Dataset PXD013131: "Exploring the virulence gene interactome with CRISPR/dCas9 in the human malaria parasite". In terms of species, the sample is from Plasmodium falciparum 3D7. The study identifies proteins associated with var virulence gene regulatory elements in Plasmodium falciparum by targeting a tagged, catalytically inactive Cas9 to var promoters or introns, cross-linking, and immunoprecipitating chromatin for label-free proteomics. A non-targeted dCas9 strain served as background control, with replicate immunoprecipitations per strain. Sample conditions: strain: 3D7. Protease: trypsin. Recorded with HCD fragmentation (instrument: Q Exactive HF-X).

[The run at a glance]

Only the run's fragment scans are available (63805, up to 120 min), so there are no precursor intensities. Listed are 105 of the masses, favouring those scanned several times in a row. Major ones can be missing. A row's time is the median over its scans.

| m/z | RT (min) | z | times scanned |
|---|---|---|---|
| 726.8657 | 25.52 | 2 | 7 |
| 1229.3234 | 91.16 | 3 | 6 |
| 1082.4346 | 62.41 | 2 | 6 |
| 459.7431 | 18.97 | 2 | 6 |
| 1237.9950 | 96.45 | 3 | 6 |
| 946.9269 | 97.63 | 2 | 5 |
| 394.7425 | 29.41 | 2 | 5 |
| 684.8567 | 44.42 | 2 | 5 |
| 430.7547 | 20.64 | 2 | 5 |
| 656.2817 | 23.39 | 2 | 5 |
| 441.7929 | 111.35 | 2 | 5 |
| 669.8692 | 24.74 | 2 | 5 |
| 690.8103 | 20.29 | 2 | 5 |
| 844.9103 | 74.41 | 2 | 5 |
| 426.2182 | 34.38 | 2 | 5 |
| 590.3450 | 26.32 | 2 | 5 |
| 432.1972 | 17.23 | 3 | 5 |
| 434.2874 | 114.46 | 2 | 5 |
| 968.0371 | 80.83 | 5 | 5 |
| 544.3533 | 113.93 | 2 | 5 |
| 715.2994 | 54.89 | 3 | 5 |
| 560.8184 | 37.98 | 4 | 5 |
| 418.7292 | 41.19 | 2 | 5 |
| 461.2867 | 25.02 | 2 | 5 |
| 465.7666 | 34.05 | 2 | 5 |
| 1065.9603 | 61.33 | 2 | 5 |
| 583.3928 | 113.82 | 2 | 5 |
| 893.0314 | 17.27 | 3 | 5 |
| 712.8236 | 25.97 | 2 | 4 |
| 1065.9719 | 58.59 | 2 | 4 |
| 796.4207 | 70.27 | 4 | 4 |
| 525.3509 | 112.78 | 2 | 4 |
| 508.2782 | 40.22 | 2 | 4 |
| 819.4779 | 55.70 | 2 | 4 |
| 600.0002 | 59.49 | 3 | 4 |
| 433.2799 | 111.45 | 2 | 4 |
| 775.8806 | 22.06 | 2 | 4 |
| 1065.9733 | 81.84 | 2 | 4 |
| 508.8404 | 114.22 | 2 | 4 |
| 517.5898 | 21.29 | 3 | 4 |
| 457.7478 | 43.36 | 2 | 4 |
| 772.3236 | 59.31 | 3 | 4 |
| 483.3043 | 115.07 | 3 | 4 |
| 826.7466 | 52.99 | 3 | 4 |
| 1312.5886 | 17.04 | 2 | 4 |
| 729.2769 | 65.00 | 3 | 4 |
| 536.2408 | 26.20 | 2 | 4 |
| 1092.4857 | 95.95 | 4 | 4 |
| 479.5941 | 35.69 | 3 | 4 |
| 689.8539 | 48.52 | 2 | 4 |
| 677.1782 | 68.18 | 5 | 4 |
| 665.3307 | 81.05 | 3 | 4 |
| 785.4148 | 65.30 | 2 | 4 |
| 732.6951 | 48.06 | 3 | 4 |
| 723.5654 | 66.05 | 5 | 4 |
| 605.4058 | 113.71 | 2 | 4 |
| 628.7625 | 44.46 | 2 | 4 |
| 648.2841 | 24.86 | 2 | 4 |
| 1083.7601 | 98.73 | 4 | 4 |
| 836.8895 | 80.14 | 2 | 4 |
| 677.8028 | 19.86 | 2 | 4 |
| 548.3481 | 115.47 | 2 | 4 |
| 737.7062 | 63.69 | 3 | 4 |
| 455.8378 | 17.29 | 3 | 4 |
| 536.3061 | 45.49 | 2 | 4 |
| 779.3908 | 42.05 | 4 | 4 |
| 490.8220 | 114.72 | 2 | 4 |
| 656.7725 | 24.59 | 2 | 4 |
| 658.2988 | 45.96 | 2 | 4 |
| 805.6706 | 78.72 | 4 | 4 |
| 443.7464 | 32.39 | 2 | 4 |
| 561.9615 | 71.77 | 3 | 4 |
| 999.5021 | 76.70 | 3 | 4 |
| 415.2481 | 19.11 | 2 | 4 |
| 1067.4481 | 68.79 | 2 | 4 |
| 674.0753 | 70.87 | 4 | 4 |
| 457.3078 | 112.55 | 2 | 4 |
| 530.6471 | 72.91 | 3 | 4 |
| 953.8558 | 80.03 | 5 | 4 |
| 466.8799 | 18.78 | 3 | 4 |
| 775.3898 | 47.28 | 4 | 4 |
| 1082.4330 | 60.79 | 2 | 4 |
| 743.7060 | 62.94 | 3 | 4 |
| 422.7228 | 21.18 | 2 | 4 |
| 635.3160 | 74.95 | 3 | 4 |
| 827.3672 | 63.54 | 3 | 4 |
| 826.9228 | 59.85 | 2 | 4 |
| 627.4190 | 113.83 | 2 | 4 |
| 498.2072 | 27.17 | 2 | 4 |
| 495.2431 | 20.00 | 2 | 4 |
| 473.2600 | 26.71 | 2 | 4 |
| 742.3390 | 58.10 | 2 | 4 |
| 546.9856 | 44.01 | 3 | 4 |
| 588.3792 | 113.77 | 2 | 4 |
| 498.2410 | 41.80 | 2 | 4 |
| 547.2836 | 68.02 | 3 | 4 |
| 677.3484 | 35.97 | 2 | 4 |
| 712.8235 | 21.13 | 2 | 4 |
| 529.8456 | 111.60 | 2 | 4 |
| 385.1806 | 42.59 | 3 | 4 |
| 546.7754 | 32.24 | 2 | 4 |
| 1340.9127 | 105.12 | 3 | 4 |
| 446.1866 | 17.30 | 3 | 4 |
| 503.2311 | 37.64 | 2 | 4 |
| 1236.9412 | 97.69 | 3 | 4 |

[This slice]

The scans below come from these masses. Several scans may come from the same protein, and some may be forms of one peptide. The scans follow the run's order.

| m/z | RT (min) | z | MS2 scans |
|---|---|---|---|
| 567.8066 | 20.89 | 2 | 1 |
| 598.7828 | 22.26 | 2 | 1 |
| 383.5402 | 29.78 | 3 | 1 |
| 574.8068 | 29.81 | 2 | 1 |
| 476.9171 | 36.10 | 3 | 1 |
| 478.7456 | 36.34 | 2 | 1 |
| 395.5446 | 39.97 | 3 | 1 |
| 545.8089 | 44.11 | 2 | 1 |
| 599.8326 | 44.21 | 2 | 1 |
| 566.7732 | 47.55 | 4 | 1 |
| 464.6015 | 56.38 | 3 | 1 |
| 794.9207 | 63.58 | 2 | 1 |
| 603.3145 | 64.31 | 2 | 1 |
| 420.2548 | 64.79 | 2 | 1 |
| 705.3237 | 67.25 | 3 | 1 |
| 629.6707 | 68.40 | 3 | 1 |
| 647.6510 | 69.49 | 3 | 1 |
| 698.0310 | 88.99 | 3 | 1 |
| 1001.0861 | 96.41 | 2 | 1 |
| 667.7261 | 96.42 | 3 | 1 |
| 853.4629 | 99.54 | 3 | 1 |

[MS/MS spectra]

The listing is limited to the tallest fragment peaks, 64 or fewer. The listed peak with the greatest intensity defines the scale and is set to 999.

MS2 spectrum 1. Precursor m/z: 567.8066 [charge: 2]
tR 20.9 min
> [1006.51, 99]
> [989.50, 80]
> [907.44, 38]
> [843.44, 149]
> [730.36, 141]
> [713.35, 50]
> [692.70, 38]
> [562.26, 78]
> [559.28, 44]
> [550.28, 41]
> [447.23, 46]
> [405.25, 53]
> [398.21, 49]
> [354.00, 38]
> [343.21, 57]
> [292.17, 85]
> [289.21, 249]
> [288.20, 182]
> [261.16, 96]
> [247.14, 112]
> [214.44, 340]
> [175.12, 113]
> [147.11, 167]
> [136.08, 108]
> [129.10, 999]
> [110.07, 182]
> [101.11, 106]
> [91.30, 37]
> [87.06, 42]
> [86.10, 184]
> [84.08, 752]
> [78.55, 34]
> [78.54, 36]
Putative IDs:
  KYIAFNHNK	confident, 99%
Peak assignments: 147.11 = y1+, 261.16 = y2+, 398.21 = y3+, 730.36 = y6+, 843.44 = y7+, 1006.51 = y8+, 292.17 = b2+, 405.25 = b3+, 129.10 = y1-H2O+, 989.50 = y8-NH3+, 101.11 = a1+, 559.28 = prec-NH3++, 84.08 = K-NH3 immonium, 86.10 = L/I immonium, 87.06 = N immonium, 110.07 = H immonium, 136.08 = Y immonium

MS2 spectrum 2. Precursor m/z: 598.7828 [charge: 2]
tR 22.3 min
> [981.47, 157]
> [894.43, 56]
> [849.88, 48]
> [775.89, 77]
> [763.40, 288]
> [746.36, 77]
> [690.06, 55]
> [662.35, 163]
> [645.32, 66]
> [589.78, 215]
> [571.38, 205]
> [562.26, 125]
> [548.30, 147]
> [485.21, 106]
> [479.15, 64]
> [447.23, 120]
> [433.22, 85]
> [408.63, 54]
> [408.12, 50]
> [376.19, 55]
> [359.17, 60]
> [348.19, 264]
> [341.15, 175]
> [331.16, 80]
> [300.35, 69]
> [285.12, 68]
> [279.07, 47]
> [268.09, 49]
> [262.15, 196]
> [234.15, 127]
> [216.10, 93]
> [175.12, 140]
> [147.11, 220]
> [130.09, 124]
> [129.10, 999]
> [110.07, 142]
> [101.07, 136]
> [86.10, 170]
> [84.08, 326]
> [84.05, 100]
Putative IDs:
  QSSMTNSINSK	confident, 99%
Peak assignments: 147.11 = y1+, 234.15 = y2+, 348.19 = y3+, 548.30 = y5+, 662.35 = y6+, 763.40 = y7+, 894.43 = y8+, 981.47 = y9+, 216.10 = b2+, 129.10 = y1-H2O+, 130.09 = y1-NH3+, 331.16 = y3-NH3+, 645.32 = y6-NH3+, 285.12 = b3-H2O+, 101.07 = a1+, 589.78 = prec-H2O++, 84.05 = Q-NH3 immonium, 84.08 = K-NH3 immonium, 86.10 = L/I immonium

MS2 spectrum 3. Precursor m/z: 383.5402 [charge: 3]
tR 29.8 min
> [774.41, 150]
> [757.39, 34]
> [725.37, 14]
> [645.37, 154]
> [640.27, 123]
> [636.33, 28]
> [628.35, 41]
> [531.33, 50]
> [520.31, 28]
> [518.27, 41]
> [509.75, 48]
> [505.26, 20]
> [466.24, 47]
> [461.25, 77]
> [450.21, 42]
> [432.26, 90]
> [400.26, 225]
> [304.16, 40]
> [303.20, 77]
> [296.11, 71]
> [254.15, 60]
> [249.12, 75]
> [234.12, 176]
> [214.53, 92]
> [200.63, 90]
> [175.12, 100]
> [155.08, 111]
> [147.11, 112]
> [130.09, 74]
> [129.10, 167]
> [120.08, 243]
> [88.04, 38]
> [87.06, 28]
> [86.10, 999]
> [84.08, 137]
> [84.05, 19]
Putative IDs:
  INFENVKER	confident, 99%
Peak assignments: 175.12 = y1+, 304.16 = y2+, 432.26 = y3+, 531.33 = y4+, 645.37 = y5+, 774.41 = y6+, 461.25 = y7++, 518.27 = y8++, 628.35 = y5-NH3+, 757.39 = y6-NH3+, 509.75 = y8-NH3++, 84.05 = E-H2O immonium, 84.08 = K-NH3 immonium, 86.10 = L/I immonium, 87.06 = N immonium, 120.08 = F immonium

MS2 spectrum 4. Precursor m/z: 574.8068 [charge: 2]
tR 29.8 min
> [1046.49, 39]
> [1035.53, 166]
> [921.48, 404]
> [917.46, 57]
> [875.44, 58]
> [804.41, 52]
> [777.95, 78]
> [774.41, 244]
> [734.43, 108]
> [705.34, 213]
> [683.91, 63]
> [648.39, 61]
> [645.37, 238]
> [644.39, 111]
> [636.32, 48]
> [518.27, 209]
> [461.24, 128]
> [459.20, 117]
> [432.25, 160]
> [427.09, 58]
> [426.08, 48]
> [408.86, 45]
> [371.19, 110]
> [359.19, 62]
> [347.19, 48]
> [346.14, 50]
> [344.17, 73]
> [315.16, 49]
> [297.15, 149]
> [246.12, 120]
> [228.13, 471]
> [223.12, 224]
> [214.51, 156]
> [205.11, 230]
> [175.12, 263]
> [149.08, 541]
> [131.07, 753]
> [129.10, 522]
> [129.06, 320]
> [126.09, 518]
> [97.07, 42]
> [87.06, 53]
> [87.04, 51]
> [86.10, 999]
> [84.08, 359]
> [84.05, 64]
Same neutral mass as scan 3, in a different charge state and at about the same time. The peaks in common include scan 3's y1+, y5+, y6+, y7++ and y8++.
Putative IDs:
  INFENVKER	confident, 99%
Peak assignments: 175.12 = y1+, 645.37 = y5+, 774.41 = y6+, 921.48 = y7+, 461.24 = y7++, 1035.53 = y8+, 518.27 = y8++, 228.13 = b2+, 84.05 = E-H2O immonium, 84.08 = K-NH3 immonium, 86.10 = L/I immonium, 87.06 = N immonium

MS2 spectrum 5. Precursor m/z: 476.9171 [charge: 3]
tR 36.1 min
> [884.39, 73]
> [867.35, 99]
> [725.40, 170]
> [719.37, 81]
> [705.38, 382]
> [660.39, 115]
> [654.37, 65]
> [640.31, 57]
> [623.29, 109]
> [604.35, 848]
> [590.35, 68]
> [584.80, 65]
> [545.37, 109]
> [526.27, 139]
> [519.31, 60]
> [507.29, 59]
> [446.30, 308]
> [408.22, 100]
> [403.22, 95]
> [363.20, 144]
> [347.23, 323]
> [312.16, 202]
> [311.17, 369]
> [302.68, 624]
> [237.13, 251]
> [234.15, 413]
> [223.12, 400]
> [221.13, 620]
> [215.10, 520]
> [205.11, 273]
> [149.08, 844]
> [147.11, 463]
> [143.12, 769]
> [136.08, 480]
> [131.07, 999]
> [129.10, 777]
Putative IDs:
  KAYYNEDVVLSK	confident, 99%
Peak assignments: 147.11 = y1+, 234.15 = y2+, 347.23 = y3+, 446.30 = y4+, 545.37 = y5+, 660.39 = y6+, 363.20 = b3+, 526.27 = b4+, 640.31 = b5+, 884.39 = b7+, 129.10 = y1-H2O+, 623.29 = b5-NH3+, 867.35 = b7-NH3+, 136.08 = Y immonium

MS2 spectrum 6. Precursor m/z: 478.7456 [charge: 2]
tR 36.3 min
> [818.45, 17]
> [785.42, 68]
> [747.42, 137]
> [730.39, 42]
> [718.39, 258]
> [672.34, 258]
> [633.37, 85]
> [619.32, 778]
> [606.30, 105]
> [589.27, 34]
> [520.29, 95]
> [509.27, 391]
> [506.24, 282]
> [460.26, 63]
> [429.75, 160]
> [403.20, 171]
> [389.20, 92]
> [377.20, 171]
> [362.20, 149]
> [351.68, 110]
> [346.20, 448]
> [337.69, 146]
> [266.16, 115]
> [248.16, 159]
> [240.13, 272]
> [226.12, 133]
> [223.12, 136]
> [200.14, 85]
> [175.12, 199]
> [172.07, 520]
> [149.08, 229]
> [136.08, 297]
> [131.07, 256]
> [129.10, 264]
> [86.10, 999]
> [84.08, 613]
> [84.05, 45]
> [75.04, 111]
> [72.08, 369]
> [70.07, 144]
Putative IDs:
  GNLYFNTK	confident, 99%
Peak assignments: 248.16 = y2+, 362.20 = y3+, 509.27 = y4+, 672.34 = y5+, 785.42 = y6+, 172.07 = b2+, 129.10 = y1-H2O+, 84.08 = K-NH3 immonium, 86.10 = L/I immonium, 136.08 = Y immonium

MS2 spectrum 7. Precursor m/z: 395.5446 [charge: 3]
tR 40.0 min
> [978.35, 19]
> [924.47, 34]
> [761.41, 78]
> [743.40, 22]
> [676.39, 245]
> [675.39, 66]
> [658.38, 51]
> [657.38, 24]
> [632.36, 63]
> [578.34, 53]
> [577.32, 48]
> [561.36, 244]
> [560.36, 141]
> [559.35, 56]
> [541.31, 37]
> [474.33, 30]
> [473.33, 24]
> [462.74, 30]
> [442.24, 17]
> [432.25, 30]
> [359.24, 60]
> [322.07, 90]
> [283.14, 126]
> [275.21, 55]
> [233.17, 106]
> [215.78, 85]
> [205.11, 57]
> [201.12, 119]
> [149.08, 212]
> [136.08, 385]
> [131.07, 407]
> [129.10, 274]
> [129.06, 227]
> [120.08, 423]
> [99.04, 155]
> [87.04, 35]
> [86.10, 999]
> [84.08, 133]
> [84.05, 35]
Putative IDs:
  IFYEDELKK	confident, 98%
Peak assignments: 275.21 = y2+, 632.36 = y5+, 761.41 = y6+, 924.47 = y7+, 462.74 = y7++, 129.10 = y1-H2O+, 743.40 = y6-H2O+, 233.17 = a2+, 84.05 = E-H2O immonium, 84.08 = K-NH3 immonium, 86.10 = L/I immonium, 120.08 = F immonium, 136.08 = Y immonium

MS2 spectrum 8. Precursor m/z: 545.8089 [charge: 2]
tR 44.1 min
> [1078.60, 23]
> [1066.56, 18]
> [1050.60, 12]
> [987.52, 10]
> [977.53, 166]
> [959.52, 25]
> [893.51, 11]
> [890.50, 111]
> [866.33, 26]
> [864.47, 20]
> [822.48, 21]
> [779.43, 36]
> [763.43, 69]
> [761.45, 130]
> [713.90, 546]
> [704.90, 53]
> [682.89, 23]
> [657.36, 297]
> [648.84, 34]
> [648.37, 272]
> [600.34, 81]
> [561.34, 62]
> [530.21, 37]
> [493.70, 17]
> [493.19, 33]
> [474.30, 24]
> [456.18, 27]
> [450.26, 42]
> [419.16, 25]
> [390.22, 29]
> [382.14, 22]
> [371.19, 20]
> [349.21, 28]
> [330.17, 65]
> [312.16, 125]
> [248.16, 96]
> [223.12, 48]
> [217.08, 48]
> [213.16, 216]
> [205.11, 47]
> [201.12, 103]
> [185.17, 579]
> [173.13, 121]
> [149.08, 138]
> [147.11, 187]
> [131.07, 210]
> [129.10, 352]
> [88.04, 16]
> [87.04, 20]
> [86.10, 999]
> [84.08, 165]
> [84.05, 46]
Putative IDs:
  ISEISSSLVR	confident, 99%
Peak assignments: 474.30 = y4+, 561.34 = y5+, 648.37 = y6+, 761.45 = y7+, 890.50 = y8+, 977.53 = y9+, 201.12 = b2+, 330.17 = b3+, 959.52 = y9-H2O+, 312.16 = b3-H2O+, 173.13 = a2+, 84.05 = E-H2O immonium, 86.10 = L/I immonium

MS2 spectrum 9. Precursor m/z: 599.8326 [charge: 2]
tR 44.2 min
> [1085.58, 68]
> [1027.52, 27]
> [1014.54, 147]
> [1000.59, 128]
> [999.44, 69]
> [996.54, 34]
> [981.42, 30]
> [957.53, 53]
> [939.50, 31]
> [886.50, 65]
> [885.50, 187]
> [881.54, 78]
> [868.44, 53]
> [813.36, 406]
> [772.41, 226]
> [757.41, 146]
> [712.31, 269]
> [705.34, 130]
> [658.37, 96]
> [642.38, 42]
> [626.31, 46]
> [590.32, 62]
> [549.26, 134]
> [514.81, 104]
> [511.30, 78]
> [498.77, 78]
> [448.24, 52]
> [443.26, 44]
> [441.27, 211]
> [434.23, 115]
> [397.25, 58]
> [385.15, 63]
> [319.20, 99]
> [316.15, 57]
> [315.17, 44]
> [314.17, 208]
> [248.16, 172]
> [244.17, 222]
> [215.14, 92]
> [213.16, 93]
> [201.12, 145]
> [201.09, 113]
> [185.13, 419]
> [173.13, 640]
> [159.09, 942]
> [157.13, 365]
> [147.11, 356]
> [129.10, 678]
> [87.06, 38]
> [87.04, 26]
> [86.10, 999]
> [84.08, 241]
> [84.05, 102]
Putative IDs:
  LAELNFNHLK	confident, 99%
Peak assignments: 147.11 = y1+, 397.25 = y3+, 511.30 = y4+, 658.37 = y5+, 772.41 = y6+, 885.50 = y7+, 443.26 = y7++, 1014.54 = y8+, 1085.58 = y9+, 185.13 = b2+, 314.17 = b3+, 129.10 = y1-H2O+, 996.54 = y8-H2O+, 498.77 = y8-H2O++, 157.13 = a2+, 84.05 = E-H2O immonium, 84.08 = K-NH3 immonium, 86.10 = L/I immonium, 87.06 = N immonium

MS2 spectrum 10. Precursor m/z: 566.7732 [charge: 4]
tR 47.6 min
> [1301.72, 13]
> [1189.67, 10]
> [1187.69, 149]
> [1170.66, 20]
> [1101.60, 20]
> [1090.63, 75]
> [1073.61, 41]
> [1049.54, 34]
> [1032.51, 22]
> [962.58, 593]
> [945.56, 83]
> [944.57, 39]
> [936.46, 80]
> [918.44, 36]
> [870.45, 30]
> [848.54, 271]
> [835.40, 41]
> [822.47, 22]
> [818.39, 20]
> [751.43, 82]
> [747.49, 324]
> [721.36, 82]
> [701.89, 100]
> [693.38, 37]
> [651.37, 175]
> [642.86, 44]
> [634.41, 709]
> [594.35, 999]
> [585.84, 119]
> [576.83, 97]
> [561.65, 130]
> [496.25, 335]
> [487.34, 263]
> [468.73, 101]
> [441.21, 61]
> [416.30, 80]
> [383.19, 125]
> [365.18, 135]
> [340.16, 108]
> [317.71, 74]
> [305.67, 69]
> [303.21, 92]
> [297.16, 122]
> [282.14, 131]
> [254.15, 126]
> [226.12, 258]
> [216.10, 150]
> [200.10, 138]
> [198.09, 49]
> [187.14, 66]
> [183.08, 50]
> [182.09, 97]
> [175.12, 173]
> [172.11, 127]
Putative IDs: unidentified

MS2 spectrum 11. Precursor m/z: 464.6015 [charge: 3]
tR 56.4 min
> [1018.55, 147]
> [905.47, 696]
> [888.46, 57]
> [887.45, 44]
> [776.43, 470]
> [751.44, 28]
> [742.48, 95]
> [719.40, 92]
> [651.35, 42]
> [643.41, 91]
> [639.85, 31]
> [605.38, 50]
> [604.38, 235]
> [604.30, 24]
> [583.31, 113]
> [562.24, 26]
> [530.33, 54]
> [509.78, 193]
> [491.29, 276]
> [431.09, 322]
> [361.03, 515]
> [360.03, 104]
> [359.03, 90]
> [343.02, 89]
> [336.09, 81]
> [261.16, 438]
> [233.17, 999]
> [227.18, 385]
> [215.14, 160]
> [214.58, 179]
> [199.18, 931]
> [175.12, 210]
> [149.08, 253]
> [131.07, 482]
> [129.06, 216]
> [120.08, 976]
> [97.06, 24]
Putative IDs:
  ILFLEGDISTKR	confident, 99%
Peak assignments: 175.12 = y1+, 491.29 = y4+, 604.38 = y5+, 719.40 = y6+, 776.43 = y7+, 905.47 = y8+, 1018.55 = y9+, 509.78 = y9++, 583.31 = y10++, 639.85 = y11++, 227.18 = b2+, 887.45 = y8-H2O+, 199.18 = a2+, 233.17 = internal-LF-CO, 261.16 = internal-LF, 120.08 = F immonium

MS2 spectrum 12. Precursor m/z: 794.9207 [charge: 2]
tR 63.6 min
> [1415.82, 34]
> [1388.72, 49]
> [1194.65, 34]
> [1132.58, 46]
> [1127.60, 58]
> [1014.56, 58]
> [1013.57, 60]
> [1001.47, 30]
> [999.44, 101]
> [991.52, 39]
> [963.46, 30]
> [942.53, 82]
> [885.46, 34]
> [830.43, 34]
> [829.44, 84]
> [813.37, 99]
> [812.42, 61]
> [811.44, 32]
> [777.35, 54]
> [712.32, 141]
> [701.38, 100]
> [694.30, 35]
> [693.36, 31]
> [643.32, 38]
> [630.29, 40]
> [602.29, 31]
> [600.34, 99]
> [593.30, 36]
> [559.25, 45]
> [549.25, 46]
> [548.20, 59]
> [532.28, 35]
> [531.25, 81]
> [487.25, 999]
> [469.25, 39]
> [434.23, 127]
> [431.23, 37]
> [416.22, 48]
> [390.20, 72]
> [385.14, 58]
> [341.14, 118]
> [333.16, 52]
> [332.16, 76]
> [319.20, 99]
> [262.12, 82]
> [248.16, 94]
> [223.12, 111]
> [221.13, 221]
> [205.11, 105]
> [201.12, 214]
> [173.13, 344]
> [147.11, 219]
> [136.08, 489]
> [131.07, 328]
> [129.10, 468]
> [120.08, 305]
Putative IDs:
  SIFNNALQTIPNEK	confident, 99%
Peak assignments: 147.11 = y1+, 390.20 = y3+, 487.25 = y4+, 600.34 = y5+, 701.38 = y6+, 829.44 = y7+, 942.53 = y8+, 1013.57 = y9+, 1127.60 = y10+, 1388.72 = y12+, 201.12 = b2+, 129.10 = y1-H2O+, 469.25 = y4-H2O+, 811.44 = y7-H2O+, 812.42 = y7-NH3+, 559.25 = b5-NH3+, 630.29 = b6-NH3+, 173.13 = a2+, 262.12 = internal-FN, 341.14 = internal-PNE, 120.08 = F immonium

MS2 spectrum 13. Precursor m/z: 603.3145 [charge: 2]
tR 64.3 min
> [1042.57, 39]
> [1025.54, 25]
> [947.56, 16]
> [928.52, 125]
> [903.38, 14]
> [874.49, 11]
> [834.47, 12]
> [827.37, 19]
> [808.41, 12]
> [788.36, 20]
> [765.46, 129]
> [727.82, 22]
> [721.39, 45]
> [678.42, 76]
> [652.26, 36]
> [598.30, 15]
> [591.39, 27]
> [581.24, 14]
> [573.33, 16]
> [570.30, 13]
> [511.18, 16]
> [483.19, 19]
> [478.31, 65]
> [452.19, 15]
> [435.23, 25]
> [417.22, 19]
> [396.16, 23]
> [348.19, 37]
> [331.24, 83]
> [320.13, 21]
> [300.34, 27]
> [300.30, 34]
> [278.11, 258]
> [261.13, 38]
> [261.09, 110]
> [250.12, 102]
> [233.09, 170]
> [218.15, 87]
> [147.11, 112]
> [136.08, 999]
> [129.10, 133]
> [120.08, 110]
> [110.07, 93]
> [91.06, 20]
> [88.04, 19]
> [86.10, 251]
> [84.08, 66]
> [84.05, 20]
Putative IDs:
  YNYSSLFLAK	confident, 99%
Peak assignments: 147.11 = y1+, 218.15 = y2+, 331.24 = y3+, 478.31 = y4+, 591.39 = y5+, 678.42 = y6+, 765.46 = y7+, 928.52 = y8+, 1042.57 = y9+, 278.11 = b2+, 129.10 = y1-H2O+, 1025.54 = y9-NH3+, 261.09 = b2-NH3+, 511.18 = b4-NH3+, 250.12 = a2+, 348.19 = internal-SLF, 435.23 = internal-SSLF, 84.08 = K-NH3 immonium, 86.10 = L/I immonium, 120.08 = F immonium, 136.08 = Y immonium

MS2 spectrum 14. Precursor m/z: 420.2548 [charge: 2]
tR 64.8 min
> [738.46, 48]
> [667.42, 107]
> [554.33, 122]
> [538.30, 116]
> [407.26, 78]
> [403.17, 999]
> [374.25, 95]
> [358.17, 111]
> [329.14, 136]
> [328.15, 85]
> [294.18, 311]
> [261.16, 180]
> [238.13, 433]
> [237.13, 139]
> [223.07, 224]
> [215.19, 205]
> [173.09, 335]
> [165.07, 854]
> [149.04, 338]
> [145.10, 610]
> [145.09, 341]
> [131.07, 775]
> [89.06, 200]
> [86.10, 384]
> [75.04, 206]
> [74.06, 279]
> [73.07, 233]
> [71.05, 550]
Putative IDs:
  TALFIFK	confident, 99%
Peak assignments: 294.18 = y2+, 407.26 = y3+, 554.33 = y4+, 667.42 = y5+, 738.46 = y6+, 173.09 = b2+, 74.06 = a1+, 145.10 = a2+, 374.25 = internal-LFI, 86.10 = L/I immonium

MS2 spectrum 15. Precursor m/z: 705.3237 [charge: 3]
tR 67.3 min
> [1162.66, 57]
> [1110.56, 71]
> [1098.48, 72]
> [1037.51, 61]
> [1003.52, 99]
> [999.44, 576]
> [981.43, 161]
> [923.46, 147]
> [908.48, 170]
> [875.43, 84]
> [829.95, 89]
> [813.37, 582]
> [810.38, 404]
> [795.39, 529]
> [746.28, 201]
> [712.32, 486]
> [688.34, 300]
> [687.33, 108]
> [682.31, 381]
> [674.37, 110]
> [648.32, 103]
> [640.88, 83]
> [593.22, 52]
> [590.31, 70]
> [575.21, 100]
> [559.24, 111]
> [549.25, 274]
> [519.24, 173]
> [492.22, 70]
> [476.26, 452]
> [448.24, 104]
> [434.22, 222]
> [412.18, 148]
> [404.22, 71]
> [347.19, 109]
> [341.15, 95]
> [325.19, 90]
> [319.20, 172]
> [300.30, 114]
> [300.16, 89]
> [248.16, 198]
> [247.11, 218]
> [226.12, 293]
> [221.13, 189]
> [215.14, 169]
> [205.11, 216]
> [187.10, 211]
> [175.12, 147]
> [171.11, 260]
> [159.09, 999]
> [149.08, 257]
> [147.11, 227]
Putative IDs:
  GIFEDSGGAENEIIYDQEK	probable, 90%
Peak assignments: 147.11 = y1+, 404.22 = y3+, 519.24 = y4+, 682.31 = y5+, 795.39 = y6+, 908.48 = y7+, 1037.51 = y8+, 171.11 = b2+

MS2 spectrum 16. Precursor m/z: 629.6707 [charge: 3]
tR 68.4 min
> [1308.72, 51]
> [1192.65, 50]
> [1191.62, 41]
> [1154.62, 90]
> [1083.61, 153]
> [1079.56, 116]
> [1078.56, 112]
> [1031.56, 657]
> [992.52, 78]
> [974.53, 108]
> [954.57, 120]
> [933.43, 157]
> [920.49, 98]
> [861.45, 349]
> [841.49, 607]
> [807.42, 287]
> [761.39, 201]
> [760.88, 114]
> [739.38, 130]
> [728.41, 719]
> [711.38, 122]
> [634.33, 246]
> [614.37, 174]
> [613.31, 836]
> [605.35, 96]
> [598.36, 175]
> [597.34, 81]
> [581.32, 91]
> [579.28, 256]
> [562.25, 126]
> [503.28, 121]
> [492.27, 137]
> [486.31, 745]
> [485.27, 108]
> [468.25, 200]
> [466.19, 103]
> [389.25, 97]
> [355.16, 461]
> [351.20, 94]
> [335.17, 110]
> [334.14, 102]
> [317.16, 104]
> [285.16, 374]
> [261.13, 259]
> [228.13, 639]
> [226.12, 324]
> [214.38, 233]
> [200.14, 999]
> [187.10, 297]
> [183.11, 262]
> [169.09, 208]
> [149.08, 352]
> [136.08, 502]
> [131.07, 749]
Putative IDs:
  STYNLPQEIINQPITR	confident, 99%
Peak assignments: 389.25 = y3+, 486.31 = y4+, 614.37 = y5+, 728.41 = y6+, 841.49 = y7+, 954.57 = y8+, 1083.61 = y9+, 1308.72 = y11+, 466.19 = b4+, 579.28 = b5+, 933.43 = b8+, 597.34 = y5-NH3+, 711.38 = y6-NH3+, 334.14 = b3-H2O+, 562.25 = b5-NH3+, 355.16 = internal-PQE, 136.08 = Y immonium

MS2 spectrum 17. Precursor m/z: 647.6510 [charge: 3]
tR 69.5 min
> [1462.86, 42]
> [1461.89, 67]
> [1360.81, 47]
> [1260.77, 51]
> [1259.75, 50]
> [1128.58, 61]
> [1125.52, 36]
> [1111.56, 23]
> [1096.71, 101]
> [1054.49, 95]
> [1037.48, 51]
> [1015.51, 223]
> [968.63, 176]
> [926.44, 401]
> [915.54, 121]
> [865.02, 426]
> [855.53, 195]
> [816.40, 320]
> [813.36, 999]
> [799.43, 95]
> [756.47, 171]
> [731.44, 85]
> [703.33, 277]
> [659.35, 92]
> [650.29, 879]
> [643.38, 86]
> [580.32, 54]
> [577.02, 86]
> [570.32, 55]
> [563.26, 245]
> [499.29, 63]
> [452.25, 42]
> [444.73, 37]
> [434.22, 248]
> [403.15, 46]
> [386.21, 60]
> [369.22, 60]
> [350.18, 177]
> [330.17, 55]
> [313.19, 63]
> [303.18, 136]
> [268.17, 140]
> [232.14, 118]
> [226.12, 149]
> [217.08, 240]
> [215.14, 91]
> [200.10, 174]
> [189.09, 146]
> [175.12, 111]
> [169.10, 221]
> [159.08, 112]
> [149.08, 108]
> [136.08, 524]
Putative IDs:
  DTTKEGAIAQLYSEMAGR	confident, 99%
Peak assignments: 175.12 = y1+, 232.14 = y2+, 303.18 = y3+, 434.22 = y4+, 563.26 = y5+, 650.29 = y6+, 813.36 = y7+, 926.44 = y8+, 1054.49 = y9+, 217.08 = b2+, 703.33 = b7+, 1015.51 = b10+, 1128.58 = b11+, 1037.48 = y9-NH3+, 1111.56 = b11-NH3+, 189.09 = a2+, 200.10 = internal-AQ, 313.19 = internal-IAQ, 386.21 = internal-KEGA, 136.08 = Y immonium

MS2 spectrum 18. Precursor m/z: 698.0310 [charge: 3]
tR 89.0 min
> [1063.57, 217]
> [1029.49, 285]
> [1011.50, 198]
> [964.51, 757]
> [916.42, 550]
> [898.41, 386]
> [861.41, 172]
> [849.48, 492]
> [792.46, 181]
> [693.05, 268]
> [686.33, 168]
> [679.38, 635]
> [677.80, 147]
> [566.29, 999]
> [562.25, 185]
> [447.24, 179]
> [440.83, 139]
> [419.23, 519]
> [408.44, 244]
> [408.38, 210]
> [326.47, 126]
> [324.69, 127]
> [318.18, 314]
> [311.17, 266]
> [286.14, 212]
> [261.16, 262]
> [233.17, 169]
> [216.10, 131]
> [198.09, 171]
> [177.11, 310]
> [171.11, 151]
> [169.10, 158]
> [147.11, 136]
Putative IDs:
  LGGTIEDTEIVDGLIFTGNK	confident, 99%
Peak assignments: 147.11 = y1+, 261.16 = y2+, 318.18 = y3+, 419.23 = y4+, 566.29 = y5+, 679.38 = y6+, 792.46 = y7+, 849.48 = y8+, 964.51 = y9+, 1063.57 = y10+, 171.11 = b2+, 686.33 = b7+, 916.42 = b9+, 1029.49 = b10+, 311.17 = b4-H2O+, 898.41 = b9-H2O+, 1011.50 = b10-H2O+, 198.09 = internal-GGT-H2O, 216.10 = internal-GGT, 286.14 = internal-DGL

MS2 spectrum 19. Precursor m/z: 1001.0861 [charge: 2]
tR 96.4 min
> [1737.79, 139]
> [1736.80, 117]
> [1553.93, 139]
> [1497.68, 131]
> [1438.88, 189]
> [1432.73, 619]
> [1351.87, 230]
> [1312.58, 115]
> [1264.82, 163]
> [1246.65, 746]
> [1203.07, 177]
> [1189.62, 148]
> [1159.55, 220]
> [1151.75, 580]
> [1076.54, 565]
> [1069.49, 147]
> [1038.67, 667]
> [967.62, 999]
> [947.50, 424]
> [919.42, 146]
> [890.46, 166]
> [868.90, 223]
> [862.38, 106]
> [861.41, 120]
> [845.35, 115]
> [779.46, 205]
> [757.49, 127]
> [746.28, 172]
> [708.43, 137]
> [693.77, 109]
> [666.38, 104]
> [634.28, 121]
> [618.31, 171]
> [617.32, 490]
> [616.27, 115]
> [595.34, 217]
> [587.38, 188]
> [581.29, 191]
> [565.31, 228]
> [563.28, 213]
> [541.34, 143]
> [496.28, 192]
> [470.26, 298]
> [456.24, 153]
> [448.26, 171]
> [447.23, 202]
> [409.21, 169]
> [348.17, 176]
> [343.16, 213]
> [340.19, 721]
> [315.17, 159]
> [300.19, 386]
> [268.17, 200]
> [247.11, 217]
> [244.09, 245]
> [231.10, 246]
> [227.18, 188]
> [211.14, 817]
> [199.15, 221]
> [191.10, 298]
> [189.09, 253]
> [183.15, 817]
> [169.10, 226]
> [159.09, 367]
Putative IDs:
  VVSYNSSLLAPIAVDVILK	confident, 99%
Peak assignments: 587.38 = y5+, 757.49 = y7+, 967.62 = y9+, 1038.67 = y10+, 1151.75 = y11+, 1264.82 = y12+, 1351.87 = y13+, 1438.88 = y14+, 199.15 = b2+, 563.28 = b5+, 268.17 = b3-H2O+, 496.28 = internal-PIAVD, 595.34 = internal-PIAVDV

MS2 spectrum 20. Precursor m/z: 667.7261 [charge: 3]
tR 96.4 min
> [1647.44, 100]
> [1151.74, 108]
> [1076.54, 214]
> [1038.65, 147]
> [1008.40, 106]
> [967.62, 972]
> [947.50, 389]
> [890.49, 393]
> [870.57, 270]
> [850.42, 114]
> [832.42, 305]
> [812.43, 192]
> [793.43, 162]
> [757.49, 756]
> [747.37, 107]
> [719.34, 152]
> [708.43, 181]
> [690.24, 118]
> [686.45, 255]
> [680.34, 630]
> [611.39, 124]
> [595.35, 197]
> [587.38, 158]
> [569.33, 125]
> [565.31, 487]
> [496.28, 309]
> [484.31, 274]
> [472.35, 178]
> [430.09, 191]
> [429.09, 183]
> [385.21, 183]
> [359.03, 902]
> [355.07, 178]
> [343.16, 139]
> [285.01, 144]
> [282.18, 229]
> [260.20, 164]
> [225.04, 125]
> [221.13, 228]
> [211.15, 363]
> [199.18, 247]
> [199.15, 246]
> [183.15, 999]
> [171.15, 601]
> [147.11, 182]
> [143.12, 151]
Same neutral mass as scan 19, at another charge and at about the same time. The peaks in common include scan 19's b2+, y5+, y7+, y9+, y10+ and y11+.
Putative IDs:
  VVSYNSSLLAPIAVDVILK	confident, 99%
Peak assignments: 147.11 = y1+, 260.20 = y2+, 472.35 = y4+, 587.38 = y5+, 686.45 = y6+, 757.49 = y7+, 870.57 = y8+, 967.62 = y9+, 484.31 = y9++, 1038.65 = y10+, 1151.74 = y11+, 199.15 = b2+, 719.34 = b7-H2O+, 832.42 = b8-H2O+, 171.15 = a2+, 282.18 = internal-LAP, 385.21 = internal-AVDV, 496.28 = internal-PIAVD, 595.35 = internal-PIAVDV

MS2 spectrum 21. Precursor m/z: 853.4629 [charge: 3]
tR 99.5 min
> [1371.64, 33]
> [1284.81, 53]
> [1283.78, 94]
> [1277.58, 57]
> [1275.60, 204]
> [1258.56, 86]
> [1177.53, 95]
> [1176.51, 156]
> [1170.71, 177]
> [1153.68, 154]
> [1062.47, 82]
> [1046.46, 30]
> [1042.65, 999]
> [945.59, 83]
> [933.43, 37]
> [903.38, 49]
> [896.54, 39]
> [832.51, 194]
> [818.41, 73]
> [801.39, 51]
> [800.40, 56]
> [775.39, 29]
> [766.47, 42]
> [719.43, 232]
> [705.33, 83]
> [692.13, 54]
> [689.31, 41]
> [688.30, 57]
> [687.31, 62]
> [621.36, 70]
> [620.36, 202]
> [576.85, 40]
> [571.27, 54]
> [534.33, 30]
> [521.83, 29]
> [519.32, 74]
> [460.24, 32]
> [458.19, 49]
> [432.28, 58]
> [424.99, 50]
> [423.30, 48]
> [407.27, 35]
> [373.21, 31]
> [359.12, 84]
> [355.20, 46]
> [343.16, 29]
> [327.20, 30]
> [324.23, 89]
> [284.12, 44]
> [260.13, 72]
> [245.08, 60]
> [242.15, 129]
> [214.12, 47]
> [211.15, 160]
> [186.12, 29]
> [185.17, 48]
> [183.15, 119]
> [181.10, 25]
Putative IDs:
  TGTISNMIDENVIQPLLVTSTAIK	confident, 99%
Peak assignments: 432.28 = y4+, 519.32 = y5+, 620.36 = y6+, 719.43 = y7+, 832.51 = y8+, 945.59 = y9+, 1042.65 = y10+, 521.83 = y10++, 1170.71 = y11+, 1283.78 = y12+, 260.13 = b3+, 373.21 = b4+, 460.24 = b5+, 705.33 = b7+, 818.41 = b8+, 933.43 = b9+, 1062.47 = b10+, 1176.51 = b11+, 1275.60 = b12+, 1153.68 = y11-NH3+, 576.85 = y11-H2O++, 355.20 = b4-H2O+, 687.31 = b7-H2O+, 688.30 = b7-NH3+, 800.40 = b8-H2O+, 801.39 = b8-NH3+, 1258.56 = b12-NH3+, 1371.64 = b13-NH3+, 183.15 = internal-PL-CO, 186.12 = internal-NV-CO, 211.15 = internal-PL, 214.12 = internal-NV, 242.15 = internal-IQ, 245.08 = internal-DE, 324.23 = internal-PLL, 327.20 = internal-NVI, 343.16 = internal-ENV, 359.12 = internal-DEN, 423.30 = internal-PLLV, 458.19 = internal-DENV

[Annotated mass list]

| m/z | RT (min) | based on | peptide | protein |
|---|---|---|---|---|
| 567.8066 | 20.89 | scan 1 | KYIAFNHNK | Uncharacterized protein (Q8IB63) |
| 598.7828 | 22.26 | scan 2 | QSSMTNSINSK | Uncharacterized protein (Q8IB63) |
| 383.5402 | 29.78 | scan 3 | INFENVKER | Uncharacterized protein (Q8IB63) |
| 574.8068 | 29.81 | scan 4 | INFENVKER | Uncharacterized protein (Q8IB63) |
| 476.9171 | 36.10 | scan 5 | KAYYNEDVVLSK | VIT |
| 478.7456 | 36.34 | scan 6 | GNLYFNTK | Uncharacterized protein (Q8IB63) |
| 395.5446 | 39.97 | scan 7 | IFYEDELKK | Pre-mRNA-splicing factor CLF1, putative (Q8I1Z2) |
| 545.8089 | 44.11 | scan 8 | ISEISSSLVR | 60S ribosomal protein L18a (Q8IDS6) |
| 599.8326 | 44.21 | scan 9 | LAELNFNHLK | Mitochondrial-processing peptidase subunit beta, putative (Q8I2I2) |
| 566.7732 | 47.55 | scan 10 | unknown | - |
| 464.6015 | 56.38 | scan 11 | ILFLEGDISTKR | Coatomer subunit beta, putative (Q8ILG6) |
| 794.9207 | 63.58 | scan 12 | SIFNNALQTIPNEK | Pre-mRNA-splicing factor CLF1, putative (Q8I1Z2) |
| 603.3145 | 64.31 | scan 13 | YNYSSLFLAK | Coatomer subunit beta, putative (Q8ILG6) |
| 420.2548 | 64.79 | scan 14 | TALFIFK | Ubiquitin carboxyl-terminal hydrolase, putative (Q8IBJ1) |
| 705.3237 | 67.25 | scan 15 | GIFEDSGGAENEIIYDQEK | Uncharacterized protein (Q8IB63) |
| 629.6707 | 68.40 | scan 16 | STYNLPQEIINQPITR | Mitochondrial-processing peptidase subunit beta, putative (Q8I2I2) |
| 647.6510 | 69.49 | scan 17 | DTTKEGAIAQLYSEMAGR | 60S ribosomal protein L18a (Q8IDS6) |
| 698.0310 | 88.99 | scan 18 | LGGTIEDTEIVDGLIFTGNK | T-complex protein 1 subunit delta (C0H5I7) |
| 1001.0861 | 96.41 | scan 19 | VVSYNSSLLAPIAVDVILK | T-complex protein 1 subunit delta (C0H5I7) |
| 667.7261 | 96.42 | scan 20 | VVSYNSSLLAPIAVDVILK | T-complex protein 1 subunit delta (C0H5I7) |
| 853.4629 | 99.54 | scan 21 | TGTISNMIDENVIQPLLVTSTAIK | T-complex protein 1 subunit delta (C0H5I7) |

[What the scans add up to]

- Scans 1, 2, 3, 4, 6 and 15: 5 peptides of Uncharacterized protein (PF3D7_0822900, Q8IB63). These scans cover residues 801-809, 909-917, 985-995, 1059-1077 and 1093-1100 of its 1176 residues.
- Scans 7 and 12: 2 peptides of Pre-mRNA-splicing factor CLF1, putative (PF3D7_0403700, Q8I1Z2). These scans cover residues 307-315 and 430-443 of its 780 residues.
- Scans 8 and 17: 2 peptides of 60S ribosomal protein L18a (PF3D7_1341200, Q8IDS6). These scans cover residues 105-122 and 135-144 of its 184 residues.
- Scans 9 and 16: 2 peptides of Mitochondrial-processing peptidase subunit beta, putative (PF3D7_0933600, Q8I2I2). These scans cover residues 28-43 and 239-248 of its 484 residues.
- Scans 11 and 13: 2 peptides of Coatomer subunit beta, putative (PF3D7_1429800, Q8ILG6). These scans cover residues 182-193 and 1088-1097 of its 1370 residues.
- Scans 18, 19, 20 and 21: 3 peptides of T-complex protein 1 subunit delta (PF3D7_1357800, C0H5I7). These scans cover residues 164-182, 203-222 and 487-510 of its 529 residues.